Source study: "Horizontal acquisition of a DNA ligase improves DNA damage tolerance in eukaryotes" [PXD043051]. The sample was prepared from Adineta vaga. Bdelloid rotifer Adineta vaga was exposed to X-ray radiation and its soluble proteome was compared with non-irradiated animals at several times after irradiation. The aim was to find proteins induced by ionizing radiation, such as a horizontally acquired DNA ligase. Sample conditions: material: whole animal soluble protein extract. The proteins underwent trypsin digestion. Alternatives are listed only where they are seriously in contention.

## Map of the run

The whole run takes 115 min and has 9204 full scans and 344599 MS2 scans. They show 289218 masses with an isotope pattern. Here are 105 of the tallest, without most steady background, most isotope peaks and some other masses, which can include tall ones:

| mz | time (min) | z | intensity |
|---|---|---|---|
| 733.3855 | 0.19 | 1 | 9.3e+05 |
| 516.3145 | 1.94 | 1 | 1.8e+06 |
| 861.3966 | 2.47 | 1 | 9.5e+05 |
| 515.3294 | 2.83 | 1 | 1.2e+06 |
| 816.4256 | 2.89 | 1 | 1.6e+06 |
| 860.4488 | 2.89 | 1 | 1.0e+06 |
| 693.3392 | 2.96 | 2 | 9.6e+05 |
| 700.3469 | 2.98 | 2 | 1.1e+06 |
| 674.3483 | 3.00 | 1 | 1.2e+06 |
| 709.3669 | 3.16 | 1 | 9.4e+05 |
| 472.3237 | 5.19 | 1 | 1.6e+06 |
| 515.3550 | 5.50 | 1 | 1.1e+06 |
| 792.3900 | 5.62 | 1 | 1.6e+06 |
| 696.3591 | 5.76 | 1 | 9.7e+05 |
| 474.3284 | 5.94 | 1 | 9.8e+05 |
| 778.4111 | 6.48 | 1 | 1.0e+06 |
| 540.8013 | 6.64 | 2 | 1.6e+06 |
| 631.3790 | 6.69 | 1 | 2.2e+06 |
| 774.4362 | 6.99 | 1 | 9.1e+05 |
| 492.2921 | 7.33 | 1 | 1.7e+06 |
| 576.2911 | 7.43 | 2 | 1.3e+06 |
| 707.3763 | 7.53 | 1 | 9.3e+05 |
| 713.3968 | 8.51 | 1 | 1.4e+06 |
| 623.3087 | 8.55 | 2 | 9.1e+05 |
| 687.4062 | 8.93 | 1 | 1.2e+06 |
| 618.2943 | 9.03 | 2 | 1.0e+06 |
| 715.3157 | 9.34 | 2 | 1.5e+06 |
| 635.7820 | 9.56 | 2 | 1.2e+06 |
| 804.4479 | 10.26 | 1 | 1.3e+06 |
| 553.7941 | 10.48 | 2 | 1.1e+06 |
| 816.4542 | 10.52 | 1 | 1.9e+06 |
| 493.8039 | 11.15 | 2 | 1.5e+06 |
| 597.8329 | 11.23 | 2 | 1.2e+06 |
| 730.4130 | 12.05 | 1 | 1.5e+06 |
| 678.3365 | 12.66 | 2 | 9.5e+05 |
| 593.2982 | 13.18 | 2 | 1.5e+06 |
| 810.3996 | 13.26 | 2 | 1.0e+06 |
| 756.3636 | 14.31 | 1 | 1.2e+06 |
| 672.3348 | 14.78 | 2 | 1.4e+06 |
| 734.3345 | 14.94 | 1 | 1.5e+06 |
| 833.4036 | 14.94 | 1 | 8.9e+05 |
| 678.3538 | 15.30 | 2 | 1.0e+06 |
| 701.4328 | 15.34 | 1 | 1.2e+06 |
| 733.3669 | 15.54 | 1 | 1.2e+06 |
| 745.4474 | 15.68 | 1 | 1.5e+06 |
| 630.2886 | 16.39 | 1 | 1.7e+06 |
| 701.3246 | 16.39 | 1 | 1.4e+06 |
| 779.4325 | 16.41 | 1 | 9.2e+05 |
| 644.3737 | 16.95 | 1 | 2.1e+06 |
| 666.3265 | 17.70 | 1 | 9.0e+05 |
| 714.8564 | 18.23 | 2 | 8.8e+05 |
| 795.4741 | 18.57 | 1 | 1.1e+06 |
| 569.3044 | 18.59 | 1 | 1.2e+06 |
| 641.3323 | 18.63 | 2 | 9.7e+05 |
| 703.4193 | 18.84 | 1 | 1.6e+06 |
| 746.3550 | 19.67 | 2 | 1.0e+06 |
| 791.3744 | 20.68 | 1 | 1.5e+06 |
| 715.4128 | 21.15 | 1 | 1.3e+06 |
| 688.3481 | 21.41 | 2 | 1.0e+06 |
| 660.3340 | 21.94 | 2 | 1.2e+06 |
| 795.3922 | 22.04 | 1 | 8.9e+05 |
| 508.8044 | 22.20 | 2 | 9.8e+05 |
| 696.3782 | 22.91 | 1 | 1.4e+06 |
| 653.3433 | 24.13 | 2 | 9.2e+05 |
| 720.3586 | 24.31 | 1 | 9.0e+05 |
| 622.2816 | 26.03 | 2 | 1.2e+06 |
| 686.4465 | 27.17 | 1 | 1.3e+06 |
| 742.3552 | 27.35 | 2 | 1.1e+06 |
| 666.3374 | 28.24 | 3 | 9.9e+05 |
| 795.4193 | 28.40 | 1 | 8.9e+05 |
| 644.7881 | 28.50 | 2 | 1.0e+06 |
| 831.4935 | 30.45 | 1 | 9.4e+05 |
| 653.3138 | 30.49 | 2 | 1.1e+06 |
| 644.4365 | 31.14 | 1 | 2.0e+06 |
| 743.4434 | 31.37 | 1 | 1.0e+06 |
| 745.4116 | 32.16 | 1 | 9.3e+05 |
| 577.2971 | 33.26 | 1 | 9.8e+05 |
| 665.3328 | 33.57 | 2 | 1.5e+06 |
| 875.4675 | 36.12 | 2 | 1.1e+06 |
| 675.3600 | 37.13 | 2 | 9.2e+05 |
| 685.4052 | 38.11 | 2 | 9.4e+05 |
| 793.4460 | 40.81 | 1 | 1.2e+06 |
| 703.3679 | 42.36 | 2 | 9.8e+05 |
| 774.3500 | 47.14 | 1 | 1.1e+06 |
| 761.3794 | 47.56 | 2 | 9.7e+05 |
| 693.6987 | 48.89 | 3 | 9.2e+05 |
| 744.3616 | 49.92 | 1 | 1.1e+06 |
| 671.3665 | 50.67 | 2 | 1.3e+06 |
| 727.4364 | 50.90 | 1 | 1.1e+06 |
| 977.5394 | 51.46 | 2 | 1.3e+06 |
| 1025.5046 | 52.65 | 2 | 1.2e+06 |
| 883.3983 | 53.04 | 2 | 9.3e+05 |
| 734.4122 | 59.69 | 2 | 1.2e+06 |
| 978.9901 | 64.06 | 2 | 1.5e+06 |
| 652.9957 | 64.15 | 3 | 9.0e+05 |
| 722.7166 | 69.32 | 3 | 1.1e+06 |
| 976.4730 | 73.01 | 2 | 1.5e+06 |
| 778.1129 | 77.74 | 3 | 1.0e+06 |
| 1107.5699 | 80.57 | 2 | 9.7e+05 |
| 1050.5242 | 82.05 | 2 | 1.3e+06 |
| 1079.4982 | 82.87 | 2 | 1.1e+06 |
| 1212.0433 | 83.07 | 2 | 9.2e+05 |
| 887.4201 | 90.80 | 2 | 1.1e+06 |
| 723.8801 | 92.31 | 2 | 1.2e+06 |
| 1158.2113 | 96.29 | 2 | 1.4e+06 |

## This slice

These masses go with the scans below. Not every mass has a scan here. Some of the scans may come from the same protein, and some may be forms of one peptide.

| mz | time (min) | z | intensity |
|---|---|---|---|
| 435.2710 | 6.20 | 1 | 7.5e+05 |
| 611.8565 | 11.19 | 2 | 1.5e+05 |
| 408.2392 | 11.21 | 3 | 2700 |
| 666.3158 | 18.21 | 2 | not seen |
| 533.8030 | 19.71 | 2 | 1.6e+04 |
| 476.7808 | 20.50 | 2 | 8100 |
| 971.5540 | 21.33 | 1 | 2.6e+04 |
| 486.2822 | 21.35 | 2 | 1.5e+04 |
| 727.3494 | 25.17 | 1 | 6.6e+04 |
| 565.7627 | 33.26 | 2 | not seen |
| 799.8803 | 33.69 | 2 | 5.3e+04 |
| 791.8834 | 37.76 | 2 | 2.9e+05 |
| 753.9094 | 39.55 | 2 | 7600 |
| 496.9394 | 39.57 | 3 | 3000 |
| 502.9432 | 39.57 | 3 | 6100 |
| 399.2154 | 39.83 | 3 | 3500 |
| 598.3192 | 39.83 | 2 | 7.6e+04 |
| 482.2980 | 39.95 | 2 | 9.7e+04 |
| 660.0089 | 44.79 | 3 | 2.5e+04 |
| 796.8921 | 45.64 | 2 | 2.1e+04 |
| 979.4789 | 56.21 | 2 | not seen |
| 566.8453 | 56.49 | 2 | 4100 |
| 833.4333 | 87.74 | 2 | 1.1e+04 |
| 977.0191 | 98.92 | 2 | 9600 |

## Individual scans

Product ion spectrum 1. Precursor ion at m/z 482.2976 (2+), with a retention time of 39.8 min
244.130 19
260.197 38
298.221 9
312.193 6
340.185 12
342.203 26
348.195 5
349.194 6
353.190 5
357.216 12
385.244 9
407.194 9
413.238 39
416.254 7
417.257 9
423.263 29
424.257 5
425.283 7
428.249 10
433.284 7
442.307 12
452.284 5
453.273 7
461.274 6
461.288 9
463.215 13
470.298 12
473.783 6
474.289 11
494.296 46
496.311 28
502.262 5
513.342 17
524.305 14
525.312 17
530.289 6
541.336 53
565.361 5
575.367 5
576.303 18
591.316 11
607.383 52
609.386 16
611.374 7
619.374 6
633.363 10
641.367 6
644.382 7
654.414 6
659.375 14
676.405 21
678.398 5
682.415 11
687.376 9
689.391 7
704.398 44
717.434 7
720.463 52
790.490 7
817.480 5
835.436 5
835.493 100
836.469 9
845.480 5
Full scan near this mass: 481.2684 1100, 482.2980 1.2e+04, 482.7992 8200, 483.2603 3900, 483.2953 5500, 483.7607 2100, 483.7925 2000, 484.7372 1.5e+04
Leading candidate: KDLIAYLK
Certainty: 99%
From: Cytochrome c domain-containing protein (BJG266_LOCUS20392, A0A814P9U5, Adineta steineri)
Matched peaks:
y2: 260.197
y3: 423.263
y4: 494.296
y5: 607.383
y6: 720.463
y7: 835.493
b2: 244.130
b3: 357.216
b4: 470.298
b5: 541.336
b6: 704.398
b7: 817.480
b3-NH3: 340.185
b4-H2O: 452.284
b4-NH3: 453.273
b5-NH3: 524.305
b6-NH3: 687.376
a5: 513.342
a6: 676.405
precursor-NH3²⁺: 473.783
internal DLI: 342.203
internal IAY: 348.195
internal DLIA: 413.238
internal LIAY: 461.274

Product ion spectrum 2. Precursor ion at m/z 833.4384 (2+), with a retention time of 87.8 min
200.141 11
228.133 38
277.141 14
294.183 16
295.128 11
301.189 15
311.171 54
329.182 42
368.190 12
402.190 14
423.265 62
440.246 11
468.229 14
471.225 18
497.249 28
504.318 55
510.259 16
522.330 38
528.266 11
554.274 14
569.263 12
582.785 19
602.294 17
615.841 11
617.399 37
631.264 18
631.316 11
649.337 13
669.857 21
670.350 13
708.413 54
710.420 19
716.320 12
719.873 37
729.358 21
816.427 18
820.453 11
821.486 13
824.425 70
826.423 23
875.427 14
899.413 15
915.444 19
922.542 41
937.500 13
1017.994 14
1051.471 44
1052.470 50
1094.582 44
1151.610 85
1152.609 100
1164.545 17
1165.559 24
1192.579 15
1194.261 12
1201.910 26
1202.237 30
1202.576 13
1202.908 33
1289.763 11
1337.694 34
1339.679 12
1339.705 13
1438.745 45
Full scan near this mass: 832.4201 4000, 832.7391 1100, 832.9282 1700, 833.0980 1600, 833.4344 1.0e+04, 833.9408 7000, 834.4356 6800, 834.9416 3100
Leading candidate: NITWGGDTLWVYLK
Certainty: 99%
From: a variant or close relative of Cytochrome c domain-containing protein (BJG266_LOCUS20392, A0A814P9U5, Adineta steineri)
Matched peaks:
y3: 423.265
y4: 522.330
y5: 708.413
y6: 821.486
y7: 922.542
y9: 1094.582
y10: 1151.610
y11: 1337.694
y12: 1438.745
y12²⁺: 719.873
b2: 228.133
b3: 329.182
y4-H2O: 504.318
b3-H2O: 311.171
b4-H2O: 497.249
b5-H2O: 554.274
a2: 200.141
a3: 301.189
precursor-H2O²⁺: 824.425
y10 M+1: 1152.609

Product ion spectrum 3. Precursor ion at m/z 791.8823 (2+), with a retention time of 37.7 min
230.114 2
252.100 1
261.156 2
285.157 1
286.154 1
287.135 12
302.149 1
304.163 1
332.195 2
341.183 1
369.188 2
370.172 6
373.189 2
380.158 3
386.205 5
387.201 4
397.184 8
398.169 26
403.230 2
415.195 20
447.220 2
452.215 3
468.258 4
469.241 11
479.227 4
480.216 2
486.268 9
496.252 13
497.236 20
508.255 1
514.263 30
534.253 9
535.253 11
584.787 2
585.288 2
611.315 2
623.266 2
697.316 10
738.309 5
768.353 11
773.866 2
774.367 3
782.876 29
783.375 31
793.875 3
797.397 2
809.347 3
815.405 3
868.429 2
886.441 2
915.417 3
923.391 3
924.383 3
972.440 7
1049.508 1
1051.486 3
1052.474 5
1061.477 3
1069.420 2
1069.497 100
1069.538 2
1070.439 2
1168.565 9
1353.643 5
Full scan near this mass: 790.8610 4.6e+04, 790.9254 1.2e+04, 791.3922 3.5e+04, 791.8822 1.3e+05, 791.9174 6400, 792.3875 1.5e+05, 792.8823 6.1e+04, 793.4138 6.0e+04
Leading candidate: QTGQVPGFAYSDANK
Certainty: 99%
From: Cytochrome c domain-containing protein (BJG266_LOCUS20392, A0A814P9U5, Adineta steineri)
Matched peaks:
y2: 261.156
y3: 332.195
y4: 447.220
y5: 534.253
y6: 697.316
y7: 768.353
y8: 915.417
y9: 972.440
y10: 1069.497
y10²⁺: 535.253
y11: 1168.565
y11²⁺: 584.787
y13: 1353.643
b2: 230.114
b3: 287.135
b4: 415.195
b5: 514.263
b6: 611.315
b8: 815.405
b9: 886.441
b10: 1049.508
y10-H2O: 1051.486
y10-NH3: 1052.474
b4-H2O: 397.184
b4-NH3: 398.169
b5-H2O: 496.252
b5-NH3: 497.236
b8-H2O: 797.397
b9-H2O: 868.429
a4: 387.201
a5: 486.268
precursor-H2O²⁺: 782.876
internal GQV: 285.157
internal PGF: 302.149
internal PGFA: 373.189
internal TGQV: 386.205
y11²⁺ M+1: 585.288
precursor-H2O²⁺ M+1: 783.375

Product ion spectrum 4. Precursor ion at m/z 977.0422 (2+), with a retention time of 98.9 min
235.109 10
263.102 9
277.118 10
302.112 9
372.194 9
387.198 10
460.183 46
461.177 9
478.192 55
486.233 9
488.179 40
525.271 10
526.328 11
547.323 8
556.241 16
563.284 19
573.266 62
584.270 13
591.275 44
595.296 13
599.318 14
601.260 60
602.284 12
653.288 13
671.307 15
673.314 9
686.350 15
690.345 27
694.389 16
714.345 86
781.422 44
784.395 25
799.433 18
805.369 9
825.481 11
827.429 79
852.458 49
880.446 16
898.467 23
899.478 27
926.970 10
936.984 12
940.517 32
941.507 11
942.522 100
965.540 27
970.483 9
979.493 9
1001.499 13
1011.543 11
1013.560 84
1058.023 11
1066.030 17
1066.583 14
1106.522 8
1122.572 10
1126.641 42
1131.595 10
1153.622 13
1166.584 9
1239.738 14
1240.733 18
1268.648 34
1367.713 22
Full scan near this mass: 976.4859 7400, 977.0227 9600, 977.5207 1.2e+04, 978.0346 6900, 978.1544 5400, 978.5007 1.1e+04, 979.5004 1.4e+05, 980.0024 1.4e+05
Leading candidate: DWADILLIAPLDANTLAK
Certainty: 90%
From: Flavoprotein domain-containing protein (OKA104_LOCUS4437, A0A818KLB7, Adineta steineri)
Matched peaks:
y9: 942.522
y10: 1013.560
y11: 1126.641
y12: 1239.738
b2: 302.112
b4: 488.179
b5: 601.260
b6: 714.345
b7: 827.429
b8: 940.517
b9: 1011.543
a4: 460.183
a5: 573.266
a6: 686.350
a7: 799.433
internal WADI: 486.233
y12 M+1: 1240.733

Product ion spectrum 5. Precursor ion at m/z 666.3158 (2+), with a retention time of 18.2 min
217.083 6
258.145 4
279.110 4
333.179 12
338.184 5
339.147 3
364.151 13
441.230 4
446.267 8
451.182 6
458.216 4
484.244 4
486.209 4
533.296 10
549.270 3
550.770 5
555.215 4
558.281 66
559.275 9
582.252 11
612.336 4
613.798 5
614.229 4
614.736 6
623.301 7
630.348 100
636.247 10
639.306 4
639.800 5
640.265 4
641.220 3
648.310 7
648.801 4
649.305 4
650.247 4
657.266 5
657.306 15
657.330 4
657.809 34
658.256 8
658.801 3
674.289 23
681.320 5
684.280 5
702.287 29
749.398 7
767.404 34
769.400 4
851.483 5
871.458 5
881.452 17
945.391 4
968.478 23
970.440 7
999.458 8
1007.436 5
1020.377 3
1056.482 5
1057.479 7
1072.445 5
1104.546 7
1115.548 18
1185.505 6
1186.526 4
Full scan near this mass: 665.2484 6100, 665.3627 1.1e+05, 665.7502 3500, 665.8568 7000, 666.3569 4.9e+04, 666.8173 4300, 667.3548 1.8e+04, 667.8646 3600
Leading candidate: SEFSNHPSLGEK
Certainty: 99%
From: Uncharacterized protein (EDS130_LOCUS35654, A0A815KK91, Adineta ricciae)
Matched peaks:
y3: 333.179
y4: 446.267
y5: 533.296
y6: 630.348
y7: 767.404
y8: 881.452
y8²⁺: 441.230
y9: 968.478
y10: 1115.548
y10²⁺: 558.281
b2: 217.083
b3: 364.151
b4: 451.182
b6: 702.287
b9: 999.458
b10: 1056.482
b11: 1185.505
y2-H2O: 258.145
y6-H2O: 612.336
y7-H2O: 749.398
y10-H2O²⁺: 549.270
y11-H2O²⁺: 613.798
b6-H2O: 684.280
a6: 674.289
precursor-H2O²⁺: 657.306
precursor-NH3²⁺: 657.809
internal PSLGE: 484.244
internal FSNH: 486.209

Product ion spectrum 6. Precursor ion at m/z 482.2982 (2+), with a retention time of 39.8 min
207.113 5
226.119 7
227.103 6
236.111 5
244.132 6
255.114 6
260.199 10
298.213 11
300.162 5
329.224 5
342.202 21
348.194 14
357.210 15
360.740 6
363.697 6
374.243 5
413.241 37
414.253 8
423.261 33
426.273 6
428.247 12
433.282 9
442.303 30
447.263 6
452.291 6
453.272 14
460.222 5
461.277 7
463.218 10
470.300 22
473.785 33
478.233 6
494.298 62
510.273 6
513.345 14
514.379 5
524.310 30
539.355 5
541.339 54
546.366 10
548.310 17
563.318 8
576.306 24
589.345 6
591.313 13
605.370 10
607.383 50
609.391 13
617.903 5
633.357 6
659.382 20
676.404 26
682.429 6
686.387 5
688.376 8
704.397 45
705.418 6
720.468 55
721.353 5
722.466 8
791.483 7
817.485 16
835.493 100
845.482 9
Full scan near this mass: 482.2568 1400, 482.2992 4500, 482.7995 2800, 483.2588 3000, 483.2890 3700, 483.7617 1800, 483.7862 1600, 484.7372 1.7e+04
The same precursor as scan 1 and at about the same time. The peaks in common include scan 1's b6, b7, y2, y3, y4, y5, y6 and y7.
Leading candidate: KDLIAYLK
Certainty: 99%
From: Cytochrome c domain-containing protein (BJG266_LOCUS20392, A0A814P9U5, Adineta steineri)
Matched peaks:
y2: 260.199
y3: 423.261
y4: 494.298
y5: 607.383
y6: 720.468
y6²⁺: 360.740
y7: 835.493
b2: 244.132
b3: 357.210
b4: 470.300
b5: 541.339
b6: 704.397
b7: 817.485
b2-H2O: 226.119
b2-NH3: 227.103
b4-H2O: 452.291
b4-NH3: 453.272
b5-NH3: 524.310
b6-H2O: 686.387
a3: 329.224
a4: 442.303
a5: 513.345
a6: 676.404
precursor-NH3²⁺: 473.785
internal LIA: 298.213
internal DLI: 342.202
internal IAY: 348.194
internal DLIA: 413.241
internal LIAY: 461.277

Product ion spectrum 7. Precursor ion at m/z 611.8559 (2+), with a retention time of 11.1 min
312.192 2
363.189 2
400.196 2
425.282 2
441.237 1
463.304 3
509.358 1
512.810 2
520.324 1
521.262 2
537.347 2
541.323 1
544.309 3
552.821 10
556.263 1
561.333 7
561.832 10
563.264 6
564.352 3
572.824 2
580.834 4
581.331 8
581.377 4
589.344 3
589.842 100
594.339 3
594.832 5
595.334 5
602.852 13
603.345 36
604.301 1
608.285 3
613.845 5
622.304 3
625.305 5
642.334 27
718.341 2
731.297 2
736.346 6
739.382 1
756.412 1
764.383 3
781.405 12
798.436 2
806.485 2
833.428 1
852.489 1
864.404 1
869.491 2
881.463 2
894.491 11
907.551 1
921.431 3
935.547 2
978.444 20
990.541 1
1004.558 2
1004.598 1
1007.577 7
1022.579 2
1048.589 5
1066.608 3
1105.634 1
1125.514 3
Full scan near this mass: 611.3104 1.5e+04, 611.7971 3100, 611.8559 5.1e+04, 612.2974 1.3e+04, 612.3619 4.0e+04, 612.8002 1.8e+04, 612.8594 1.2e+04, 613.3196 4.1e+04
Leading candidate: TPLLRPQQNR
Certainty: 98%
From: a variant or close relative of Flavoprotein domain-containing protein (OKA104_LOCUS4437, A0A818KLB7, Adineta steineri)
Matched peaks:
y5: 642.334
y6: 798.436
y8²⁺: 512.810
y9²⁺: 561.333
b3: 312.192
b4: 425.282
b5: 581.377
b7: 806.485
b9: 1048.589
y3-NH3: 400.196
y5-NH3: 625.305
y6-NH3: 781.405
y7-NH3: 894.491
y8-NH3: 1007.577
y9-NH3²⁺: 552.821
b5-NH3: 564.352
precursor-H2O²⁺: 602.852
precursor-NH3²⁺: 603.345
y9²⁺ M+1: 561.832

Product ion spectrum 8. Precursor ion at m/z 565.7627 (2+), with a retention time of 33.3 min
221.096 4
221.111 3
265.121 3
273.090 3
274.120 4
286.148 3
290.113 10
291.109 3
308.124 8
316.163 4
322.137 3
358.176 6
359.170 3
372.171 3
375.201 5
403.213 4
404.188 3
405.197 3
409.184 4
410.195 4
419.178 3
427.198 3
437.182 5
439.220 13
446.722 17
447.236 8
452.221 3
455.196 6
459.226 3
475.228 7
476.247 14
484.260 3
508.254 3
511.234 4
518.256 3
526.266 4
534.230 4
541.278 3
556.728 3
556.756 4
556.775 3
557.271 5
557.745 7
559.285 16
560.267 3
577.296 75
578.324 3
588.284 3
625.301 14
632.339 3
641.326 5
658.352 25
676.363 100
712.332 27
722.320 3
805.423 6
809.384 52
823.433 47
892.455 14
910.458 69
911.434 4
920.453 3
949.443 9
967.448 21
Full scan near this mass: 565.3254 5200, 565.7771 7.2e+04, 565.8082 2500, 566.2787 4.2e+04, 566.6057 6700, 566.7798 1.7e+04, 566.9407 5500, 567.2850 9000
Leading candidate: no confident match
A peptide near this m/z would explain some peaks: GYSFVTTAER, 2+, precursor 565.78. Ions: b3 308.124, y3 375.201, b4 455.196, y4 476.247, y5 577.296, y6 676.363, y7 823.433, y8 910.458

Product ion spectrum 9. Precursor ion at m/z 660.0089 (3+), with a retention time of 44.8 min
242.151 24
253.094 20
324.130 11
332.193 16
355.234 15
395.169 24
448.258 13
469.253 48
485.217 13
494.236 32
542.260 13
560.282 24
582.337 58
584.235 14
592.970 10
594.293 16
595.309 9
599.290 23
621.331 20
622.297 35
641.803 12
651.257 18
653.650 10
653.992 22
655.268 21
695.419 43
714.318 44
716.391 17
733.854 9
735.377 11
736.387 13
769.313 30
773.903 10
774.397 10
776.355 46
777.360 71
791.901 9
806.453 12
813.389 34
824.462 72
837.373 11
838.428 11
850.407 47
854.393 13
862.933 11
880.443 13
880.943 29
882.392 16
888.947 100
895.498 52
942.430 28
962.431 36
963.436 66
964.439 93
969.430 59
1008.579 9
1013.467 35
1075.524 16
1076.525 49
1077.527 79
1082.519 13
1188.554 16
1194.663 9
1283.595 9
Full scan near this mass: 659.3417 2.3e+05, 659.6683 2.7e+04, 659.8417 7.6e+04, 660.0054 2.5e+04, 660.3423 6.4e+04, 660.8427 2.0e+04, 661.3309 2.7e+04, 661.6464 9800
Leading candidate: SITEDHTANLAEIIHQGK via the M+1 peak
Certainty: 99%
From: Uncharacterized protein (EDS130_LOCUS35654, A0A815KK91, Adineta ricciae)
Matched peaks:
y3: 332.193
y4: 469.253
y5: 582.337
y6: 695.419
y7: 824.462
y8: 895.498
y8²⁺: 448.258
y9: 1008.579
y13²⁺: 716.391
y14²⁺: 773.903
y15²⁺: 838.428
y16²⁺: 888.947
y16³⁺: 592.970
b9: 969.430
b9²⁺: 485.217
b10: 1082.519
b12²⁺: 641.803
y7-H2O: 806.453
y16-NH3²⁺: 880.443
b8-H2O: 837.373
precursor-NH3³⁺: 653.992
y14²⁺ M+1: 774.397
y16-NH3²⁺ M+1: 880.943

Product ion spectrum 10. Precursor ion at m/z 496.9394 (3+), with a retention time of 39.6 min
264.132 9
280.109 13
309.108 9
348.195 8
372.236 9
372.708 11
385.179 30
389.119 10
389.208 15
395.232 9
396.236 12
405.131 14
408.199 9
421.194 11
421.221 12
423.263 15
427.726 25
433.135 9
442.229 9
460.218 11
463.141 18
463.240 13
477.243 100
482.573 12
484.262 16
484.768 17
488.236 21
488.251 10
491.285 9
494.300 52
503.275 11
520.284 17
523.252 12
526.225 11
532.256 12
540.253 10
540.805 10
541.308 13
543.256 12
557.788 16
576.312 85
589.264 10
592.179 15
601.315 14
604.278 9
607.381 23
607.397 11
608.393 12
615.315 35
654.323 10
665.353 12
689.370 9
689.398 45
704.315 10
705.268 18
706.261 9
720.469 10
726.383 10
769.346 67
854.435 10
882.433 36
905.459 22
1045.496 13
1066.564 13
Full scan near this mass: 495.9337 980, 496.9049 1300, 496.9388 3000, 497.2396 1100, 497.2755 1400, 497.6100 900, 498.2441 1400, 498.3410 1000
Relative to scan 6, this peptide measures about 525.21 Da heavier. Shared peaks include scan 6's y3, y4, y5 and y6. Moved by the same mass: scan 6's b2 to 769.346 (b6 here), b3 to 882.433 (b7 here), b5 to 1066.564 (b9 here).
Leading candidate: [-18.0106]-EEERKDLIAYLK
Certainty: 85%
Other candidates: other [15%]
From: Cytochrome c domain-containing protein (BJG266_LOCUS20392, A0A814P9U5, Adineta steineri)
Matched peaks:
y3: 423.263
y4: 494.300
y5: 607.381
y6: 720.469
y11²⁺: 689.398
b4: 526.225
b5: 654.323
b6: 769.346
b6²⁺: 385.179
b7: 882.433
b9: 1066.564
b10²⁺: 615.315
a7: 854.435
internal IAY: 348.195

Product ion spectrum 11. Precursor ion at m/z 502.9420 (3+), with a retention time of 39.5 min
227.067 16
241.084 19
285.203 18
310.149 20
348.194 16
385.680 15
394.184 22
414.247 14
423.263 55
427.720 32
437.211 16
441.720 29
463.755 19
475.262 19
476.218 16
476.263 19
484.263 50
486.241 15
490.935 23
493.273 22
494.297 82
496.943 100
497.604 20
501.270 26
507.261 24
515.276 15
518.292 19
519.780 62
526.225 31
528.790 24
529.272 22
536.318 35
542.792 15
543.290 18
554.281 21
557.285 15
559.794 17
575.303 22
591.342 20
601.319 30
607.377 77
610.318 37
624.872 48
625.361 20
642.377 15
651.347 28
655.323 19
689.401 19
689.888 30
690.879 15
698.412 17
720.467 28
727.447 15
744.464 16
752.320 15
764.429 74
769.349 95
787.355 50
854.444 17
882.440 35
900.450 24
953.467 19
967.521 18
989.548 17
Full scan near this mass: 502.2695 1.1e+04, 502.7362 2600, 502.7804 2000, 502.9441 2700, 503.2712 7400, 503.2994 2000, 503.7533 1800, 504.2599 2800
Against scan 10, the neutral mass is about 18.01 Da heavier. The peaks in common include scan 10's y3, y4, y5, y6 and y11²⁺. Shifted by that mass, divided by the ion's charge: that scan's b6 to 787.355, b6²⁺ to 394.184, b7 to 900.450.
Leading candidate: EEERKDLIAYLK
Certainty: 99%
From: Cytochrome c domain-containing protein (BJG266_LOCUS20392, A0A814P9U5, Adineta steineri)
Matched peaks:
y3: 423.263
y4: 494.297
y5: 607.377
y6: 720.467
y10²⁺: 624.872
y11²⁺: 689.401
b6: 787.355
b6²⁺: 394.184
b7: 900.450
b8²⁺: 507.261
b9²⁺: 542.792
b2-H2O: 241.084
b4-H2O: 526.225
b6-H2O: 769.349
b7-H2O: 882.440
b7-H2O²⁺: 441.720
precursor-H2O³⁺: 496.943
internal RK: 285.203
internal IAY: 348.194
internal ERK: 414.247
internal ERKD: 529.272
internal EERK: 543.290

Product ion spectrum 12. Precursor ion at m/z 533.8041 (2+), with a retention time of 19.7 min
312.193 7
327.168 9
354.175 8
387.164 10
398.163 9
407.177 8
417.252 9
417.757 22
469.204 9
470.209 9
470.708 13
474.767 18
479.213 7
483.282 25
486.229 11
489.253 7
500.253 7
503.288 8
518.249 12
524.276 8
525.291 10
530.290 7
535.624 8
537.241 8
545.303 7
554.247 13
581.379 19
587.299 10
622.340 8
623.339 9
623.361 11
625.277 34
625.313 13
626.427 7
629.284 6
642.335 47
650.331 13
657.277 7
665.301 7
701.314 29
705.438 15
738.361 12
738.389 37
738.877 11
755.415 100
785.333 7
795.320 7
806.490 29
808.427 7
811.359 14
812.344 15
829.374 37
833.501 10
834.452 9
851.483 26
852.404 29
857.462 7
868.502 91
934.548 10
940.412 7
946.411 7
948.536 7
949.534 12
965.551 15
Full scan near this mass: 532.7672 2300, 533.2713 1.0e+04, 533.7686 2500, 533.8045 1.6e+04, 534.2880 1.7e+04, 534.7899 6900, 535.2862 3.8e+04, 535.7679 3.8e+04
Against scan 7, the neutral mass is about 156.10 Da lighter. Shared peaks include that scan's b3, b5 and b7. Moved by the same mass, divided by the ion's charge: that scan's y5 to 486.229 (y4 here), y6 to 642.335 (y5 here), y9²⁺ to 483.282 (y8²⁺ here).
Leading candidate: TPLLRPQQN
Certainty: 99%
From: a variant or close relative of Flavoprotein domain-containing protein (OKA104_LOCUS4437, A0A818KLB7, Adineta steineri)
Matched peaks:
y4: 486.229
y5: 642.335
y6: 755.415
y7: 868.502
y8: 965.551
y8²⁺: 483.282
b3: 312.193
b5: 581.379
b7: 806.490
b8: 934.548
y4-NH3: 469.204
y5-NH3: 625.313
y6-NH3: 738.389
y7-NH3: 851.483
y8-NH3: 948.536
y8-NH3²⁺: 474.767
precursor-NH3²⁺: 525.291
internal PQQ: 354.175
internal PLLRPQ: 705.438

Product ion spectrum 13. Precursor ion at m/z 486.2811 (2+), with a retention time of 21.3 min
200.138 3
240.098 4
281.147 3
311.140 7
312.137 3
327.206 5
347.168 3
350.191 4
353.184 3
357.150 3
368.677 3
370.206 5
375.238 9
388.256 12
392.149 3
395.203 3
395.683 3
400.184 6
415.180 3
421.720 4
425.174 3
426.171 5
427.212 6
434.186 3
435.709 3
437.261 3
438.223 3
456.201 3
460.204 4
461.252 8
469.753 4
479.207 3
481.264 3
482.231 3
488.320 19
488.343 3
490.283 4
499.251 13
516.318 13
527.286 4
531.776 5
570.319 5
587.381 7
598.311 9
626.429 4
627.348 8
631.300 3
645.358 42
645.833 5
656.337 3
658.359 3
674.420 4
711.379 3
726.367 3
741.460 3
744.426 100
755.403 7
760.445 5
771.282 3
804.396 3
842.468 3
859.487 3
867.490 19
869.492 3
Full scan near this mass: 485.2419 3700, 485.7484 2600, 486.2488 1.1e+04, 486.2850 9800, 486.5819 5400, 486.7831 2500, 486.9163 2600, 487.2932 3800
Leading candidate: NIVEQAAVK
Certainty: 85%
Other candidates: other [15%]
From: Flavoprotein domain-containing protein (OKA104_LOCUS4437, A0A818KLB7, Adineta steineri)
Matched peaks:
y4: 388.256
y5: 516.318
y6: 645.358
y7: 744.426
b3: 327.206
b7: 726.367
y6-H2O: 627.348
a2: 200.138
internal EQAA: 400.184

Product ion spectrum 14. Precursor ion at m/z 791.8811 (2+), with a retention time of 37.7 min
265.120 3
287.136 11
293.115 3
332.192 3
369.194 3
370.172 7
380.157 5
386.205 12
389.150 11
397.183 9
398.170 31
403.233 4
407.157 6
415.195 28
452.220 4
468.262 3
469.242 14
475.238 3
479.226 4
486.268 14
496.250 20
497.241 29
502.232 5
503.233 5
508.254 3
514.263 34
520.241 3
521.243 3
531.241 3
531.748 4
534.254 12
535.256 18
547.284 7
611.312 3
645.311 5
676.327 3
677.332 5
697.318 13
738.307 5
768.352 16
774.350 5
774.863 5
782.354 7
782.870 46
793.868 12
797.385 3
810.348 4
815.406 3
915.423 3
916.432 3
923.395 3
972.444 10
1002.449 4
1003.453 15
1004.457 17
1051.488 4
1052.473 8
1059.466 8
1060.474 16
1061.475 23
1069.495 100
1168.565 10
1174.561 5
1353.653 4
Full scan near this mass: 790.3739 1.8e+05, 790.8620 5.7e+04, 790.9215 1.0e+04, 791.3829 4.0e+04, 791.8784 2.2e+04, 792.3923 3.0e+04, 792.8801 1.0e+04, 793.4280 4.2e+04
The same precursor as scan 3 and at about the same time. Recurring here: that scan's y6, y7, y8, y9, y10, y10²⁺, y11 and y13.
Leading candidate: QTGQVPGFAYSDANK
Certainty: 99%
From: Cytochrome c domain-containing protein (BJG266_LOCUS20392, A0A814P9U5, Adineta steineri)
Matched peaks:
y3: 332.192
y5: 534.254
y6: 697.318
y7: 768.352
y8: 915.423
y9: 972.444
y10: 1069.495
y10²⁺: 535.256
y11: 1168.565
y13: 1353.653
y13²⁺: 677.332
b3: 287.136
b4: 415.195
b5: 514.263
b6: 611.312
b8: 815.406
y10-H2O: 1051.488
y10-NH3: 1052.473
b4-H2O: 397.183
b4-NH3: 398.170
b5-H2O: 496.250
b5-NH3: 497.241
a5: 486.268
precursor-H2O²⁺: 782.870
internal TGQV: 386.205
y8 M+1: 916.432

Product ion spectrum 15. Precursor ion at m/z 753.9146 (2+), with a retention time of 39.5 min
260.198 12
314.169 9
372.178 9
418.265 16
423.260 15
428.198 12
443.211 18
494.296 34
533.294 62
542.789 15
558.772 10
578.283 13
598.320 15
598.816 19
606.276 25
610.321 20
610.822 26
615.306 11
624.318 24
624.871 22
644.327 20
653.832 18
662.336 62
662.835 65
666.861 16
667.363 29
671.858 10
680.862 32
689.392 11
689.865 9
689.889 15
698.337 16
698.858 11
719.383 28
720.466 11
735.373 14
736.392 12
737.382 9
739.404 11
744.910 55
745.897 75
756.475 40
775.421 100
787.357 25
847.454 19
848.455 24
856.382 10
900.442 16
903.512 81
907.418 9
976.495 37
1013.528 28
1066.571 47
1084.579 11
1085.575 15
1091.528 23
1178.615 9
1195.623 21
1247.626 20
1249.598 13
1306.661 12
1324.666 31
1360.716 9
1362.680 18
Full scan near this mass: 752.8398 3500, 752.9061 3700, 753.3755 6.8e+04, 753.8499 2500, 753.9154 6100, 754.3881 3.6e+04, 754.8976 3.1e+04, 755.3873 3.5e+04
Same neutral mass as scan 11, in a different charge state and at about the same time. The peaks in common include scan 11's b6, b7, b9²⁺, y3, y4, y6, y10²⁺ and y11²⁺.
Leading candidate: EEERKDLIAYLK
Certainty: 99%
From: Cytochrome c domain-containing protein (BJG266_LOCUS20392, A0A814P9U5, Adineta steineri)
Matched peaks:
y2: 260.198
y3: 423.260
y4: 494.296
y6: 720.466
y10²⁺: 624.871
y11²⁺: 689.392
b6: 787.357
b7: 900.442
b8: 1013.528
b9²⁺: 542.789
b10: 1247.626
b10²⁺: 624.318
b11: 1360.716
b11²⁺: 680.862
b10-H2O²⁺: 615.306
b11-H2O²⁺: 671.858
precursor-H2O²⁺: 744.910
y11²⁺ M+1: 689.889

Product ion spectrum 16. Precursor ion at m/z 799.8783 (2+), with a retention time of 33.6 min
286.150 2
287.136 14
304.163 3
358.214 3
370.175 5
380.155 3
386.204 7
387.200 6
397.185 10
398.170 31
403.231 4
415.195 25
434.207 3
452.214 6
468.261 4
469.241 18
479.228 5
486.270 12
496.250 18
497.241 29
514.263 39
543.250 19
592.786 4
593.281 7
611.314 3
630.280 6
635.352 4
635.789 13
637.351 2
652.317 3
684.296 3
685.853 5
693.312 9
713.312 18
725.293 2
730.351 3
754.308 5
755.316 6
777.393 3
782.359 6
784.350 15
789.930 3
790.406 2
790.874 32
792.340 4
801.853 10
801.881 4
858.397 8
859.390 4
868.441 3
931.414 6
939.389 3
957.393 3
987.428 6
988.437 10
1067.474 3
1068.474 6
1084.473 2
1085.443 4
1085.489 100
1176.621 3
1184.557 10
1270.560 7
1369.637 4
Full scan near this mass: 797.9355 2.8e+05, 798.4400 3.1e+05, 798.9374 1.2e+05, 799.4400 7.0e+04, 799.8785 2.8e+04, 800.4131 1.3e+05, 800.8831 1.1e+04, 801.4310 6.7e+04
Leading candidate: not identified

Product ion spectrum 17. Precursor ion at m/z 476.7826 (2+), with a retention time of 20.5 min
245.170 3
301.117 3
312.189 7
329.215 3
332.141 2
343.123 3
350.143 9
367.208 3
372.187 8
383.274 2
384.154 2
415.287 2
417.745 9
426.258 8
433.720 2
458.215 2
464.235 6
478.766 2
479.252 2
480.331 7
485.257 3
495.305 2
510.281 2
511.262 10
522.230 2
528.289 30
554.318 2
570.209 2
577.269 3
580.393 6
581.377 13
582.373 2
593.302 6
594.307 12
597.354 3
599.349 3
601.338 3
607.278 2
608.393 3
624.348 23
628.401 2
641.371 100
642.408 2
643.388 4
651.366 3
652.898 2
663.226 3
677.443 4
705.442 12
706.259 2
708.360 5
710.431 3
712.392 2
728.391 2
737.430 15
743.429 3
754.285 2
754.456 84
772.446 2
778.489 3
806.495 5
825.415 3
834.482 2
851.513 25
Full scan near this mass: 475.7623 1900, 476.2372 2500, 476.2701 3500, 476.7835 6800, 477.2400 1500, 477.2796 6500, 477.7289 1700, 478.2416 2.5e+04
Relative to scan 12, this peptide measures about 114.04 Da lighter. Shared peaks include scan 12's b3, b5 and b7. Shifted by that mass: that scan's y4 to 372.187 (y3 here), y5 to 528.289 (y4 here), y6 to 641.371 (y5 here), y7 to 754.456 (y6 here), y8 to 851.513 (y7 here).
Leading candidate: TPLLRPQQ
Certainty: 99%
From: Flavoprotein domain-containing protein (OKA104_LOCUS4437, A0A818KLB7, Adineta steineri)
Matched peaks:
y3: 372.187
y4: 528.289
y5: 641.371
y6: 754.456
y7: 851.513
y7²⁺: 426.258
b3: 312.189
b5: 581.377
b7: 806.495
y4-H2O: 510.281
y4-NH3: 511.262
y5-NH3: 624.348
y6-NH3: 737.430
y7-NH3: 834.482
y7-NH3²⁺: 417.745
a7: 778.489
internal LLR: 383.274
internal PLLR: 480.331
internal LRPQ: 495.305
internal PLLRPQ: 705.442

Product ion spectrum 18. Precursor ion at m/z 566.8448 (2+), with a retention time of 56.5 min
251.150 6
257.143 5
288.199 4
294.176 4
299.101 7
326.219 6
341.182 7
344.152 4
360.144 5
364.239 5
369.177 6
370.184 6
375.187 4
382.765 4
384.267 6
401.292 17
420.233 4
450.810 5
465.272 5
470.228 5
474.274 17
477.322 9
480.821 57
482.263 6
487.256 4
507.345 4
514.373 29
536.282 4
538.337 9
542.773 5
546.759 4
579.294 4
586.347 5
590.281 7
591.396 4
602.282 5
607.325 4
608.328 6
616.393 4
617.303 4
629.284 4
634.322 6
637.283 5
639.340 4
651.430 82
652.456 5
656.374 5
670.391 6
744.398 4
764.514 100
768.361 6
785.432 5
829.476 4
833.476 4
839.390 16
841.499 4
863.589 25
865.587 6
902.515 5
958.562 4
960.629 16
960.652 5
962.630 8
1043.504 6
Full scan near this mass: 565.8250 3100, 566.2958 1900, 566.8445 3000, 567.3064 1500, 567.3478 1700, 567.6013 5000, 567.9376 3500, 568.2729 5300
Leading candidate: GDPVLHIILR
Certainty: 99%
From: Flavoprotein domain-containing protein (OKA104_LOCUS4437, A0A818KLB7, Adineta steineri)
Matched peaks:
y2: 288.199
y3: 401.292
y4: 514.373
y5: 651.430
y5²⁺: 326.219
y6: 764.514
y6²⁺: 382.765
y7: 863.589
y8: 960.629
y8²⁺: 480.821
y9²⁺: 538.337
b4: 369.177
b5: 482.263
b9: 958.562
y3-NH3: 384.267
a4: 341.182
internal LH: 251.150
internal LHII: 477.322

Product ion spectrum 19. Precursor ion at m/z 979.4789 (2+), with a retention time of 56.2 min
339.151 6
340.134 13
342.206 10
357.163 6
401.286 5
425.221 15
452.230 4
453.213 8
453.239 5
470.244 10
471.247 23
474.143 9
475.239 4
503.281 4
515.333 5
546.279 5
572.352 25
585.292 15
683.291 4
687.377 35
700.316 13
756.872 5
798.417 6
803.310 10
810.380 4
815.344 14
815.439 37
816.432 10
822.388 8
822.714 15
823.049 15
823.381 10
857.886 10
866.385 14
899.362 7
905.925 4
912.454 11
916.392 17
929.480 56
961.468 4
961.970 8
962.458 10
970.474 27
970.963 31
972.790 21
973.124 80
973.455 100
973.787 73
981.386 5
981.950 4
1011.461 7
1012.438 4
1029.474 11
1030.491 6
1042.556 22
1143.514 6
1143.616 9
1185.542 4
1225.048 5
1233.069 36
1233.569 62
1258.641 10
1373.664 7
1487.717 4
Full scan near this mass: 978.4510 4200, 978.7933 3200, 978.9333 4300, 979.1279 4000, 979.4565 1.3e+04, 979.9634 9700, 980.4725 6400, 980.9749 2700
Leading candidate: IIDENDDTINQDGNLLR
Certainty: 99%
From: a variant or close relative of Uncharacterized protein (EDS130_LOCUS35654, A0A815KK91, Adineta ricciae)
Matched peaks:
y3: 401.286
y4: 515.333
y5: 572.352
y6: 687.377
y7: 815.439
y8: 929.480
y9: 1042.556
y10: 1143.616
y11: 1258.641
y12: 1373.664
y13: 1487.717
y15²⁺: 866.385
b3: 342.206
b4: 471.247
b5: 585.292
b6: 700.316
b7: 815.344
b8: 916.392
b9: 1029.474
b10: 1143.514
y7-NH3: 798.417
y8-NH3: 912.454
y15-NH3²⁺: 857.886
b4-H2O: 453.239
b6-NH3: 683.291
b8-NH3: 899.362
b9-H2O: 1011.461
b9-NH3: 1012.438
precursor-H2O²⁺: 970.474
precursor-NH3²⁺: 970.963

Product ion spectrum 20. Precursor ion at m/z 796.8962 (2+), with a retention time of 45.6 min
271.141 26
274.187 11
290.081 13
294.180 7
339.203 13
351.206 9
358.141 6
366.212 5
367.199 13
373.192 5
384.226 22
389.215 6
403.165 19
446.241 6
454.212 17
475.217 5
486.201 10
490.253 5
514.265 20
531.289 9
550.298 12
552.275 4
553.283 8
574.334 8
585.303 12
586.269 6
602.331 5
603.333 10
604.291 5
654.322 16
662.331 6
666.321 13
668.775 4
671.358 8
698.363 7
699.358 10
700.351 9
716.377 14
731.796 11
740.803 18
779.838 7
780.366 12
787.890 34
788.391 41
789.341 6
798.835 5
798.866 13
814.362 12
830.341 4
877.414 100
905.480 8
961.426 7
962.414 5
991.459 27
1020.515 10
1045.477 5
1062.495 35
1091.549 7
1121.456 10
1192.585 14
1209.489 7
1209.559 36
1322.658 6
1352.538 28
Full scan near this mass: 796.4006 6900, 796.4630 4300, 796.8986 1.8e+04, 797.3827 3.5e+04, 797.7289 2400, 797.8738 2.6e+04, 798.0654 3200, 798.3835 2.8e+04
Leading candidate: QAAIFANPNGGYDVR
Certainty: 99%
From: Uncharacterized protein (EDS130_LOCUS35654, A0A815KK91, Adineta ricciae)
Matched peaks:
y2: 274.187
y3: 389.215
y4: 552.275
y6: 666.321
y7: 780.366
y8: 877.414
y9: 991.459
y10: 1062.495
y11: 1209.559
y12: 1322.658
b3: 271.141
b4: 384.226
b5: 531.289
b6: 602.331
b7: 716.377
y10-NH3: 1045.477
b4-H2O: 366.212
b4-NH3: 367.199
b5-NH3: 514.265
b6-NH3: 585.303
b7-H2O: 698.363
b7-NH3: 699.358
a6: 574.334
precursor-H2O²⁺: 787.890
precursor-NH3²⁺: 788.391
internal IFAN: 446.241
Probable co-eluting peptide: C[+57.0215]EITADNQLAQGFK, 2+, precursor 797.88. Ions: b2 290.081, y2 294.180, y3 351.206, b3 403.165, y5 550.298, y8 905.480, y9 1020.515, y10 1091.549

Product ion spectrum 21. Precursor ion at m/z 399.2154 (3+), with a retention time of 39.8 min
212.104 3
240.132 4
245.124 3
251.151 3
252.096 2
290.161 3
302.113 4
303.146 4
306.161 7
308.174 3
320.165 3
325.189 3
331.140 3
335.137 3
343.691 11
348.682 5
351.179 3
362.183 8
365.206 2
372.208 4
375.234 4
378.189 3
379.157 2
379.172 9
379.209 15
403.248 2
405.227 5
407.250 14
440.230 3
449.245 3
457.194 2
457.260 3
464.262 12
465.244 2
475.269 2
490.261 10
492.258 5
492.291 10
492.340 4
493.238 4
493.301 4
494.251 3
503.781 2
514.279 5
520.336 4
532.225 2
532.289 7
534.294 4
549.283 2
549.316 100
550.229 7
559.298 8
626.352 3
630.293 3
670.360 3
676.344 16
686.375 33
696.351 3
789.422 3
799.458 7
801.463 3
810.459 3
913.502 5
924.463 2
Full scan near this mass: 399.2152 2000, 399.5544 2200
Leading candidate: QGPNLHGLFGR
Certainty: 99%
From: Cytochrome c domain-containing protein (BJG266_LOCUS20392, A0A814P9U5, Adineta steineri)
Matched peaks:
y3: 379.209
y4: 492.291
y5: 549.316
y6: 686.375
y6²⁺: 343.691
y7: 799.458
y8: 913.502
y8²⁺: 457.260
y10²⁺: 534.294
y3-NH3: 362.183
y4-NH3: 475.269
y5-NH3: 532.289
b4-H2O: 379.172
b5-H2O: 492.258
b5-NH3: 493.238
internal PN: 212.104
internal LH: 251.151
internal LHG: 308.174
internal PNL: 325.189

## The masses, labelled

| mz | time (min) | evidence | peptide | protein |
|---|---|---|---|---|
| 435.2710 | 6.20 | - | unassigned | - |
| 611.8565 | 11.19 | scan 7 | TPLLRPQQNR | a variant or close relative of Flavoprotein domain-containing protein (A0A818KLB7) |
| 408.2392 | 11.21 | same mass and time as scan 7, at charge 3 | TPLLRPQQNR | a variant or close relative of Flavoprotein domain-containing protein (A0A818KLB7) |
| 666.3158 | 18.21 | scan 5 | SEFSNHPSLGEK | Uncharacterized protein (A0A815KK91) |
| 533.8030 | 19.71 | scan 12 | TPLLRPQQN | a variant or close relative of Flavoprotein domain-containing protein (A0A818KLB7) |
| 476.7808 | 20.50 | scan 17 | TPLLRPQQ | Flavoprotein domain-containing protein (A0A818KLB7) |
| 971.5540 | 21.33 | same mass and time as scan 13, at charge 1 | NIVEQAAVK | Flavoprotein domain-containing protein (A0A818KLB7) |
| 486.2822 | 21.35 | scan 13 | NIVEQAAVK | Flavoprotein domain-containing protein (A0A818KLB7) |
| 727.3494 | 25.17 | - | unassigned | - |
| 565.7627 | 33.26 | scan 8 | unassigned | - |
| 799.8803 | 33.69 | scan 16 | unassigned | - |
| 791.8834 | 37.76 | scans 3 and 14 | QTGQVPGFAYSDANK | Cytochrome c domain-containing protein (A0A814P9U5) |
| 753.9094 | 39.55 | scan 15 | EEERKDLIAYLK | Cytochrome c domain-containing protein (A0A814P9U5) |
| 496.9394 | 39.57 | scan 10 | [-18.0106]-EEERKDLIAYLK | Cytochrome c domain-containing protein (A0A814P9U5) |
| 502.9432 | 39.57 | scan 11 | EEERKDLIAYLK | Cytochrome c domain-containing protein (A0A814P9U5) |
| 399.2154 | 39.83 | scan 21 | QGPNLHGLFGR | Cytochrome c domain-containing protein (A0A814P9U5) |
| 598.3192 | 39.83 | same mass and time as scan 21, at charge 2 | QGPNLHGLFGR | Cytochrome c domain-containing protein (A0A814P9U5) |
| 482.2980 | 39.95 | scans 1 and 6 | KDLIAYLK | Cytochrome c domain-containing protein (A0A814P9U5) |
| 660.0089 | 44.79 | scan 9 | SITEDHTANLAEIIHQGK via the M+1 peak | Uncharacterized protein (A0A815KK91) |
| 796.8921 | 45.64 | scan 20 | QAAIFANPNGGYDVR | Uncharacterized protein (A0A815KK91) |
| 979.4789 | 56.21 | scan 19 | IIDENDDTINQDGNLLR | a variant or close relative of Uncharacterized protein (A0A815KK91) |
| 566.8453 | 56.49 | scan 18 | GDPVLHIILR | Flavoprotein domain-containing protein (A0A818KLB7) |
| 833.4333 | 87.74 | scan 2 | NITWGGDTLWVYLK | a variant or close relative of Cytochrome c domain-containing protein (A0A814P9U5) |
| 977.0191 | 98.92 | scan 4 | DWADILLIAPLDANTLAK | Flavoprotein domain-containing protein (A0A818KLB7) |

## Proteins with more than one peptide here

- Scans 1, 2, 3, 6, 10, 11, 14, 15 and 21: 5 peptides of Cytochrome c domain-containing protein (BJG266_LOCUS20392, A0A814P9U5, Adineta steineri) or of its close relatives.
- Scans 4, 7, 12, 13, 17 and 18: 6 peptides of Flavoprotein domain-containing protein (OKA104_LOCUS4437, A0A818KLB7, Adineta steineri) or of its close relatives.
- Scans 5, 9, 19 and 20: 4 peptides of Uncharacterized protein (EDS130_LOCUS35654, A0A815KK91, Adineta ricciae) or of its close relatives.